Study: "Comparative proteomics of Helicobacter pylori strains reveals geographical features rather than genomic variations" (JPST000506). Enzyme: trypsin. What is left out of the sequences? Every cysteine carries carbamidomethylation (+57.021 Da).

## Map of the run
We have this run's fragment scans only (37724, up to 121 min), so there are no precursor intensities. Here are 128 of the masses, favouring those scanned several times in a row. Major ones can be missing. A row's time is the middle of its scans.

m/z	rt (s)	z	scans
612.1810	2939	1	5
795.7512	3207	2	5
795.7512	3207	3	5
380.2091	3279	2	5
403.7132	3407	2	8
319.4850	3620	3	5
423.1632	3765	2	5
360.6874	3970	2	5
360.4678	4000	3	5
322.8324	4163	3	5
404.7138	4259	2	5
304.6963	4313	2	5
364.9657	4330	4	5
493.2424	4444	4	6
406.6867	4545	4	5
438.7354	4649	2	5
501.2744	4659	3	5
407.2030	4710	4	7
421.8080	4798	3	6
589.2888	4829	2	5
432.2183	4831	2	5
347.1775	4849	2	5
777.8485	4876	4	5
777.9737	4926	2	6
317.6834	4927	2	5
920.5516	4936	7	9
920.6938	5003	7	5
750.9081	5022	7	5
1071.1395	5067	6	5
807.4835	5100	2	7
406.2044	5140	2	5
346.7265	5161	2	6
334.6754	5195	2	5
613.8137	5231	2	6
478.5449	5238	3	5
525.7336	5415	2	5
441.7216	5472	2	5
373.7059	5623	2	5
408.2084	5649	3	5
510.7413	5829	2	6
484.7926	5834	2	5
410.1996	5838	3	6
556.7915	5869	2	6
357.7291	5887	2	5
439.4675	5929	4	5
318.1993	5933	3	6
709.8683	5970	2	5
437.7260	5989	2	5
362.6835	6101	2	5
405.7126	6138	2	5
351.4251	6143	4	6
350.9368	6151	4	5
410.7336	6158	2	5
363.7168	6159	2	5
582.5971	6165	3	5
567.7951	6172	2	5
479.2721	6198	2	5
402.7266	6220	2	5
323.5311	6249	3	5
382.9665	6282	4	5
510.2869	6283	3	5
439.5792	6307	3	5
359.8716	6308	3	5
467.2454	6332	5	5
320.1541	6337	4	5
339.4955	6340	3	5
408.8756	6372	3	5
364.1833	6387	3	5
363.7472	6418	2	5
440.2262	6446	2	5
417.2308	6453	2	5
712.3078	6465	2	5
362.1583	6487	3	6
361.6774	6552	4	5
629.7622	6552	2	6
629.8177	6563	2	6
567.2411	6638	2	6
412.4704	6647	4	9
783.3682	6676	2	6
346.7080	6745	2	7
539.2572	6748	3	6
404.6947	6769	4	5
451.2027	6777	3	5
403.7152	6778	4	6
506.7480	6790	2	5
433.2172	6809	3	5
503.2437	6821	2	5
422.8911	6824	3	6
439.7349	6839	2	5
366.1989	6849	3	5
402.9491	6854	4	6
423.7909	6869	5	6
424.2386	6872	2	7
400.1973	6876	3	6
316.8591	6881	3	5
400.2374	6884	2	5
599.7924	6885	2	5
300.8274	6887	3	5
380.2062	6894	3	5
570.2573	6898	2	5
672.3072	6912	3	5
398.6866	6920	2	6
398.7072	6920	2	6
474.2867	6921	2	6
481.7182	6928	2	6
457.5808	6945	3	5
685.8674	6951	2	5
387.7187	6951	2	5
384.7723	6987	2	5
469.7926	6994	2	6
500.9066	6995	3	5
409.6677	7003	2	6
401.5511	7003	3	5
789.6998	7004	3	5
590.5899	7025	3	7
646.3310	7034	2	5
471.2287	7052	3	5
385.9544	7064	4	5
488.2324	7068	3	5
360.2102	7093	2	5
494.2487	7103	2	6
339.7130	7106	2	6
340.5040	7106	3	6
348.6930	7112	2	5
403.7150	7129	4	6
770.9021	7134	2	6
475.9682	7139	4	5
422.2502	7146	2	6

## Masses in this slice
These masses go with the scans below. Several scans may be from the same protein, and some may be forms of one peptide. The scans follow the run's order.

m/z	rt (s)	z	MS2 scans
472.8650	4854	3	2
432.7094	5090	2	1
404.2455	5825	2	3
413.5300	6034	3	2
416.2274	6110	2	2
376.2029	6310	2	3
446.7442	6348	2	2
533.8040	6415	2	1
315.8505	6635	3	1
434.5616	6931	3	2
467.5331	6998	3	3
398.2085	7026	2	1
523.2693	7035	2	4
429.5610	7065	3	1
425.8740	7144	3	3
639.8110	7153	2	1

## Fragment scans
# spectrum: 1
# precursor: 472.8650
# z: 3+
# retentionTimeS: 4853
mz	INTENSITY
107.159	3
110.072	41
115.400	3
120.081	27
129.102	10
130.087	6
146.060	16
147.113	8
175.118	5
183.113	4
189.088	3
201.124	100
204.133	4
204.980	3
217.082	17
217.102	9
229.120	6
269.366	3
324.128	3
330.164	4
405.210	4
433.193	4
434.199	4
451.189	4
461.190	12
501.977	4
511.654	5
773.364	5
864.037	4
Peptide: DLTDAGM[+15.9949]M[+15.9949]DCKK
Confidence in the match: probable
Source protein: Elongation factor Ts (tsf, P55975)
Ions assigned: 129.102 (y1-H2O), 130.087 (y1-NH3), 147.113 (y1), 201.124 (a2), 229.120 (b2), 330.164 (b3), 451.189 (y7++)

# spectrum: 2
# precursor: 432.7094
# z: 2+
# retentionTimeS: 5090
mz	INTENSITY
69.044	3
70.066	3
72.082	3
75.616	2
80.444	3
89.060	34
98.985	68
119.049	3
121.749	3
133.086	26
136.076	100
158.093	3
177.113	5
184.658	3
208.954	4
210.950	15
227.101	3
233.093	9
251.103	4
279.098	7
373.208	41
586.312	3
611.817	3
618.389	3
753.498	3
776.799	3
Peptide: YDGGVPEK
Confidence in the match: likely
Source protein: Methyl-accepting chemotaxis protein TlpB (tlpB, A0AAE7AND4), if the peptide is right
Ions assigned: 70.066 (imm. P), 72.082 (imm. V), 136.076 (imm. Y), 227.101 (PE internal), 251.103 (a2), 279.098 (b2), 373.208 (y3), 586.312 (y6)

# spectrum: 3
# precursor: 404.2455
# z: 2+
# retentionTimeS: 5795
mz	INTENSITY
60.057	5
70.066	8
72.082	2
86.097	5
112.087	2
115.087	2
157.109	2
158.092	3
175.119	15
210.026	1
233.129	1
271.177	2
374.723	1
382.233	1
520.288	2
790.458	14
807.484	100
Peptide: HAPTILR
Confidence in the match: possible
Source protein: a variant or close relative of mannose-1-phosphate guanylyltransferase (algA, A0AAD1G3B7), if the peptide is right
Ions assigned: 70.066 (imm. P), 86.097 (imm. L/I), 112.087 (imm. R-NH3), 157.109 (y1-H2O), 158.092 (y1-NH3), 175.119 (y1), 271.177 (y2-NH3), 520.288 (b5), 807.484 (precursor)

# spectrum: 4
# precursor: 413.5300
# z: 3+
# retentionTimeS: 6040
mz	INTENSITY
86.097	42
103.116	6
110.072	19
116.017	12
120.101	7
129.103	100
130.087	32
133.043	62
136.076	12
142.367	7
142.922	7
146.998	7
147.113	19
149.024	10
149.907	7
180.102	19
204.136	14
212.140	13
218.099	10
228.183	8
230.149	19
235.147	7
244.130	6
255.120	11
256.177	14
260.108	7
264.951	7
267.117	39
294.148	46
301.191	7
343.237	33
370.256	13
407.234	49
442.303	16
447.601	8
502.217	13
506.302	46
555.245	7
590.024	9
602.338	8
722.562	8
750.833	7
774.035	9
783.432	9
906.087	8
Peptide: DKEEACVLM[+15.9949]K
Confidence in the match: confident
Source protein: Carbamoyl phosphate synthase large chain (carB, Q9ZKT2)
Ions assigned: 86.097 (imm. L/I), 129.103 (y1-H2O), 130.087 (y1-NH3), 133.043 (imm. C(cam)), 147.113 (y1), 230.149 (y2-CH4SO), 244.130 (b2), 294.148 (y2), 343.237 (y3-CH4SO), 407.234 (y3), 442.303 (y4-CH4SO), 502.217 (b4), 506.302 (y4), 555.245 (b5-H2O), 602.338 (y5-CH4SO)

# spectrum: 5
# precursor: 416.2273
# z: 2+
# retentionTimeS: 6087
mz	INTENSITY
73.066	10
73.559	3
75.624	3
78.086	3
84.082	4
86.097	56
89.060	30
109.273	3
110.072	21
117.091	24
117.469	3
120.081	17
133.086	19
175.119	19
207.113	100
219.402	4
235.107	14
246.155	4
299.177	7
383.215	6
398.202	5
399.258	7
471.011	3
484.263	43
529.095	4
Peptide: SFLTHAR
Confidence in the match: confident
Source protein: nicotinate-nucleotide diphosphorylase (carboxylating) (F7218_02170, A0A7K1NZN9)
Ions assigned: 86.097 (imm. L/I), 110.072 (imm. H), 120.081 (imm. F), 175.119 (y1), 207.113 (a2), 235.107 (b2), 246.155 (y2), 299.177 (y5++), 383.215 (y3), 484.263 (y4)

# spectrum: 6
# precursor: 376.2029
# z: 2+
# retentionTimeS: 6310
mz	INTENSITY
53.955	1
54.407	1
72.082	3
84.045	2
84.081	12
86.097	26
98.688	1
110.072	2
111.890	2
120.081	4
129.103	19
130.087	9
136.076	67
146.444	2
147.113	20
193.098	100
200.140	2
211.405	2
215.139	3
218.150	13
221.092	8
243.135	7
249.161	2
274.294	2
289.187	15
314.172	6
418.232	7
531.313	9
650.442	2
Peptide: GYLEAAK
Confidence in the match: confident
Source protein: Methyl-accepting chemotaxis protein TlpB (tlpB, A0AAE7AND4)
Ions assigned: 84.045 (imm. E-H2O), 84.081 (imm. K-NH3), 86.097 (imm. L/I), 129.103 (y1-H2O), 130.087 (y1-NH3), 136.076 (imm. Y), 147.113 (y1), 193.098 (a2), 200.140 (y2-H2O), 215.139 (LE-CO internal), 218.150 (y2), 221.092 (b2), 243.135 (LE internal), 289.187 (y3), 314.172 (LEA internal), 418.232 (y4), 531.313 (y5)

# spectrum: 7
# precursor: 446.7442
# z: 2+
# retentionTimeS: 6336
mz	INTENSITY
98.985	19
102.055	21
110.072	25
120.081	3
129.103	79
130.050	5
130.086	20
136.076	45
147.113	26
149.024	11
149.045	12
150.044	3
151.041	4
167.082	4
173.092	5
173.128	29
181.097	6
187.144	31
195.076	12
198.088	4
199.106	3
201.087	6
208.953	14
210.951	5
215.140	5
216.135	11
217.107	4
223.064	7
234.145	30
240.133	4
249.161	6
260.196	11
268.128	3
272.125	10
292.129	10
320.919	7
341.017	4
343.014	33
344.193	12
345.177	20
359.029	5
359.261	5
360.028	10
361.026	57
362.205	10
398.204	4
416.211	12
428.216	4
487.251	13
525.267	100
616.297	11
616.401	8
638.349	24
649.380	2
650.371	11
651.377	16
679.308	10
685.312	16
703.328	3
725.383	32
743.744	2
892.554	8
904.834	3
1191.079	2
Peptide: EM[+15.9949]GTVVLK
Confidence in the match: probable
Source protein: a variant or close relative of Acetyl-CoA C-acetyltransferase (EC547_00050, A0AB37V1Y6)
Ions assigned: 102.055 (a1), 129.103 (y1-H2O), 130.086 (y1-NH3), 147.113 (y1), 260.196 (y2), 359.261 (y3), 616.401 (y6)

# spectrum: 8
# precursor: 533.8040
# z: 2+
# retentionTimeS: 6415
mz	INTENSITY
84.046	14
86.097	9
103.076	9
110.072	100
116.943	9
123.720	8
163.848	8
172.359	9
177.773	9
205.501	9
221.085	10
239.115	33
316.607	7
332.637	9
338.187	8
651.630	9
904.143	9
Peptide: THVVLVENR
Confidence in the match: likely
Source protein: tRNA-2-methylthio-N(6)-dimethylallyladenosine synthase (miaB, P56131), if the peptide is right
Ions assigned: 84.046 (imm. E-H2O), 86.097 (imm. L/I), 110.072 (imm. H), 239.115 (b2), 338.187 (b3)

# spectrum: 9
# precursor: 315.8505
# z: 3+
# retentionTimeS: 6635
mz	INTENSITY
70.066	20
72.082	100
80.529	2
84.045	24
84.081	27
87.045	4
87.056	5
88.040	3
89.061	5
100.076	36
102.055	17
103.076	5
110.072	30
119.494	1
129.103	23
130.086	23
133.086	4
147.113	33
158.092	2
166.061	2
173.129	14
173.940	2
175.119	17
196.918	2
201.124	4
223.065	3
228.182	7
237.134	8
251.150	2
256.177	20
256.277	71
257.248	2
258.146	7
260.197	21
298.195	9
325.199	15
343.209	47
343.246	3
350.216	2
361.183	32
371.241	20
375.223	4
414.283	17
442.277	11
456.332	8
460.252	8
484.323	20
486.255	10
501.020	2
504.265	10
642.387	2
Peptide: RVSVEDIK
Confidence in the match: confident
Source protein: Efflux RND transporter permease subunit HefC (hefC, A0A7K1P0W8)
Ions assigned: 72.082 (imm. V), 84.045 (imm. E-H2O), 84.081 (imm. K-NH3), 88.040 (imm. D), 102.055 (imm. E), 129.103 (y1-H2O), 130.086 (y1-NH3), 147.113 (y1), 228.182 (a2), 256.177 (b2), 260.197 (y2), 325.199 (b3-H2O), 343.209 (b3), 375.223 (y3), 414.283 (a4), 442.277 (b4), 486.255 (y4-H2O), 504.265 (y4)

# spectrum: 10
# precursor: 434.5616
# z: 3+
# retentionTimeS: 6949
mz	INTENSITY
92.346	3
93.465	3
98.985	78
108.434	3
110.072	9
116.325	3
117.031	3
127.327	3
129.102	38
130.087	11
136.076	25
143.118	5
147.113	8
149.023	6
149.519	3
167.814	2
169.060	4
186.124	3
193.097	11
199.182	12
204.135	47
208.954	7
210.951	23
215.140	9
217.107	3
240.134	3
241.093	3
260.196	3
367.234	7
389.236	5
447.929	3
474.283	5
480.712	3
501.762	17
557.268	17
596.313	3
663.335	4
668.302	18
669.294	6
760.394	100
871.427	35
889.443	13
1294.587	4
Peptide: EGLIEPSRTDGK
Confidence in the match: confident
Source protein: MerR family transcriptional regulator (ECC12_01440, A0A0B2EBM6)
Ions assigned: 129.102 (y1-H2O), 130.087 (y1-NH3), 147.113 (y1), 169.060 (b2-H2O), 186.124 (y2-H2O), 204.135 (y2), 501.762 (y9++), 557.268 (PSRTD internal), 663.335 (y6), 760.394 (y7), 871.427 (y8-H2O), 889.443 (y8)

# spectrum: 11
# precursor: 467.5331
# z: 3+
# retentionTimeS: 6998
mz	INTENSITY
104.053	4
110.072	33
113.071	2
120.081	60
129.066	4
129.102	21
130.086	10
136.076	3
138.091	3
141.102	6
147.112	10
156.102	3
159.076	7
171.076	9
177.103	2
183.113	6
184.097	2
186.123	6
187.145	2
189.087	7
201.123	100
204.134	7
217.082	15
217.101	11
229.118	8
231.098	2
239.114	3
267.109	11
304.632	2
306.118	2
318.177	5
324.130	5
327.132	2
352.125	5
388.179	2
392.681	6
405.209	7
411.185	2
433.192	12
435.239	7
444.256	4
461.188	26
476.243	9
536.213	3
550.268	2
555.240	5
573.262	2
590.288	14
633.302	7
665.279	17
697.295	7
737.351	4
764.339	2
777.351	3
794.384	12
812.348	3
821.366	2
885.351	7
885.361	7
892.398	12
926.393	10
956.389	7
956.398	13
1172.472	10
Peptide: DLTDAGMM[+15.9949]DCKK
Confidence in the match: probable
Source protein: Elongation factor Ts (tsf, P55975)
Ions assigned: 104.053 (imm. M), 129.102 (y1-H2O), 130.086 (y1-NH3), 147.112 (y1), 201.123 (a2), 229.118 (b2), 435.239 (y3), 536.213 (y9++), 550.268 (y4), 555.240 (b6-H2O), 633.302 (y5-CH4SO), 697.295 (y5), 764.339 (y6-CH4SO), 821.366 (y7-CH4SO), 885.361 (y7), 892.398 (y8-CH4SO), 956.398 (y8), 1172.472 (y10)

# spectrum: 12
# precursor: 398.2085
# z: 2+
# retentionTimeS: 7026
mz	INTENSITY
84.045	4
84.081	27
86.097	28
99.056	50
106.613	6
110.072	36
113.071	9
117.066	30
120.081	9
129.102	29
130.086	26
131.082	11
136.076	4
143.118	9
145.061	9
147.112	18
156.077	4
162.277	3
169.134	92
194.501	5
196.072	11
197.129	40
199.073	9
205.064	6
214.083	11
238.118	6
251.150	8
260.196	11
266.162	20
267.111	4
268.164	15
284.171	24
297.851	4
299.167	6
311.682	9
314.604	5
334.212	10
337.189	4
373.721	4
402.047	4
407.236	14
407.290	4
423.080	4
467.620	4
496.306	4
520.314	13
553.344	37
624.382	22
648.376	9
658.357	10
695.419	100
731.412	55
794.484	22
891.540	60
Peptide: M[+15.9949]GALM[+15.9949]LK
Confidence in the match: probable
Source protein: Phosphate acyltransferase (plsX, O24993)
Ions assigned: 84.081 (imm. K-NH3), 86.097 (imm. L/I), 129.102 (y1-H2O), 130.086 (y1-NH3), 147.112 (y1), 205.064 (b2), 260.196 (y2), 407.236 (y3), 520.314 (y4), 648.376 (y6)

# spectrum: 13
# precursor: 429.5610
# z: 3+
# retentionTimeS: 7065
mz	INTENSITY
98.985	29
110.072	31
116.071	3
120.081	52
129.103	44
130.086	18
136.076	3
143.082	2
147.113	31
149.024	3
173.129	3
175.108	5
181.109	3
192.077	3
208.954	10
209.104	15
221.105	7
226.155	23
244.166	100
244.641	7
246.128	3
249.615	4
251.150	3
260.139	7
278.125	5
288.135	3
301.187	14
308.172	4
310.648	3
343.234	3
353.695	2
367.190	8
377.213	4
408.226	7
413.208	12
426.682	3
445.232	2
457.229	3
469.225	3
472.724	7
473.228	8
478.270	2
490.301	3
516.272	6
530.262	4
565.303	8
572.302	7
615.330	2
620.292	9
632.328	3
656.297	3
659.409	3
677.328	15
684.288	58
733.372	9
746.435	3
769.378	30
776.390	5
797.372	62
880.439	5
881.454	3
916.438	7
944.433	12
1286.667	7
Peptide: RM[+15.9949]HGGEIFVPK
Confidence in the match: confident
Source protein: UDP-N-acetylglucosamine 4,6-dehydratase (inverting) (pseB, O25511)
Ions assigned: 110.072 (imm. H), 120.081 (imm. F), 129.103 (y1-H2O), 130.086 (y1-NH3), 147.113 (y1), 221.105 (b3++), 226.155 (y2-H2O), 244.166 (y2), 249.615 (b4++), 278.125 (b5++), 343.234 (y3), 408.226 (precursor-CH4SO+++), 413.208 (a3), 472.724 (b8++), 473.228 (b8++ 13C), 490.301 (y4), 620.292 (b6-CH4SO), 656.297 (a6), 684.288 (b6), 733.372 (b7-CH4SO), 769.378 (a7), 797.372 (b7), 880.439 (b8-CH4SO), 944.433 (b8), 1286.667 (precursor)

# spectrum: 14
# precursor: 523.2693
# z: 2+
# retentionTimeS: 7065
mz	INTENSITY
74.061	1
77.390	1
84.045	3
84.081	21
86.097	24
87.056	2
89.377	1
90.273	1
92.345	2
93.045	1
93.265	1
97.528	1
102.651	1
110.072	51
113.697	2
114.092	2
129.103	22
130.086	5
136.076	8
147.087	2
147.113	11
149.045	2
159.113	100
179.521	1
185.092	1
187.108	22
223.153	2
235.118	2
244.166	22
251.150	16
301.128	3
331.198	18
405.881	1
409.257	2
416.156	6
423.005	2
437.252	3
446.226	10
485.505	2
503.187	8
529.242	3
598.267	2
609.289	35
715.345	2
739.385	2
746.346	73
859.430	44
Peptide: SVLHYDSPK
Confidence in the match: confident
Source protein: Phosphate acyltransferase (plsX, O24993)
Ions assigned: 84.081 (imm. K-NH3), 86.097 (imm. L/I), 110.072 (imm. H), 129.103 (y1-H2O), 130.086 (y1-NH3), 136.076 (imm. Y), 147.113 (y1), 159.113 (a2), 185.092 (SP internal), 187.108 (b2), 244.166 (y2), 251.150 (LH internal), 301.128 (HY internal), 331.198 (y3), 409.257 (a4), 416.156 (HYD internal), 437.252 (b4), 446.226 (y4), 503.187 (HYDS internal), 529.242 (LHYD internal), 609.289 (y5), 715.345 (b6), 746.346 (y6), 859.430 (y7)

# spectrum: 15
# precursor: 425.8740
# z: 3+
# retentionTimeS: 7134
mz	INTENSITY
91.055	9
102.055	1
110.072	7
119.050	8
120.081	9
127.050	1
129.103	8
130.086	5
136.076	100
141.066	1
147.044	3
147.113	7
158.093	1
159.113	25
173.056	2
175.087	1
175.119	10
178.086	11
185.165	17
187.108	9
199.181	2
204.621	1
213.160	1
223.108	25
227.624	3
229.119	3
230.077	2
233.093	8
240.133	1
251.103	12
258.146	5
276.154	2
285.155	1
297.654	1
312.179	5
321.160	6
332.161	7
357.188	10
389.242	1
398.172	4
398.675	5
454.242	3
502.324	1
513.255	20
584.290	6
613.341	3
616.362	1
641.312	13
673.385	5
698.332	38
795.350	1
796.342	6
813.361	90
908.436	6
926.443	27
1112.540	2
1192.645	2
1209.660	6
Peptide: YSVLN[+0.9840]GGASNHR
Confidence in the match: confident
Source protein: nicotinate-nucleotide diphosphorylase (carboxylating) (F7218_02170, A0A7K1NZN9)
Ions assigned: 110.072 (imm. H), 136.076 (imm. Y), 158.093 (y1-NH3), 159.113 (SV-CO internal), 173.056 (N[+0.9840]G internal), 175.119 (y1), 185.165 (VL-CO internal), 187.108 (SV internal), 213.160 (VL internal), 223.108 (a2), 229.119 (LN[+0.9840] internal), 230.077 (N[+0.9840]GG internal), 233.093 (b2-H2O), 251.103 (b2), 312.179 (y2), 321.160 (y6++), 332.161 (b3-H2O), 398.675 (y8-NH3++), 513.255 (y4), 584.290 (y5), 641.312 (y6), 698.332 (y7), 795.350 (y8-H2O), 813.361 (y8), 908.436 (y9-H2O), 926.443 (y9), 1112.540 (y11)

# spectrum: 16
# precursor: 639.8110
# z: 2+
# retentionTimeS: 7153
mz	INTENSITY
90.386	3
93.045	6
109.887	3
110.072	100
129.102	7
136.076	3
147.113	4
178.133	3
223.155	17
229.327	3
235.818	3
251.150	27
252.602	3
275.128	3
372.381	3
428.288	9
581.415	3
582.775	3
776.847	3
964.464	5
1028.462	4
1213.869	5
Peptide: HLSQM[+15.9949]YENLK
Confidence in the match: possible
Source protein: DUF342 domain-containing protein (F7218_07645, A0A7K1P1X4), if the peptide is right
Ions assigned: 110.072 (imm. H), 129.102 (y1-H2O), 136.076 (imm. Y), 147.113 (y1), 223.155 (a2), 251.150 (b2), 1028.462 (y8)

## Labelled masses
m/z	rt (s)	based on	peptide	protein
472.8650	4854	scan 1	DLTDAGM[+15.9949]M[+15.9949]DCKK	tsf
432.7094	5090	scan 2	YDGGVPEK (uncertain)	tlpB, if the peptide is right
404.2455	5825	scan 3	HAPTILR (uncertain)	a variant or close relative of algA, if the peptide is right
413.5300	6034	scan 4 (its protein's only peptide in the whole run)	DKEEACVLM[+15.9949]K	carB (rests on one peptide)
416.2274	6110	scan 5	SFLTHAR	nicotinate-nucleotide diphosphorylase (carboxylating) (A0A7K1NZN9)
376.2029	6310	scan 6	GYLEAAK	tlpB
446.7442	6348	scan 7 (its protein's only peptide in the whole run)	EM[+15.9949]GTVVLK	a variant or close relative of Acetyl-CoA C-acetyltransferase (A0AB37V1Y6) (rests on one peptide)
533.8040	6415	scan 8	THVVLVENR (uncertain)	miaB, if the peptide is right
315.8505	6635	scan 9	RVSVEDIK	hefC
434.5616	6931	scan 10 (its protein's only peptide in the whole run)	EGLIEPSRTDGK	MerR family transcriptional regulator (A0A0B2EBM6) (rests on one peptide)
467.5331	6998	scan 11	DLTDAGMM[+15.9949]DCKK	tsf
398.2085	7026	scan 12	M[+15.9949]GALM[+15.9949]LK	plsX
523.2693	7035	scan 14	SVLHYDSPK	plsX
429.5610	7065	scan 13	RM[+15.9949]HGGEIFVPK	pseB
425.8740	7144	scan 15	YSVLN[+0.9840]GGASNHR	nicotinate-nucleotide diphosphorylase (carboxylating) (A0A7K1NZN9)
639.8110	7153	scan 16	HLSQM[+15.9949]YENLK (uncertain)	DUF342 domain-containing protein (A0A7K1P1X4), if the peptide is right

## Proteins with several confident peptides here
- Scans 5 and 15: 2 peptides of nicotinate-nucleotide diphosphorylase (carboxylating) (F7218_02170, A0A7K1NZN9). These scans cover residues 137-148 and 170-176 of its 273 residues.
- Scans 12 and 14: 2 peptides of Phosphate acyltransferase (plsX, O24993). These scans cover residues 162-170 and 254-260 of its 337 residues.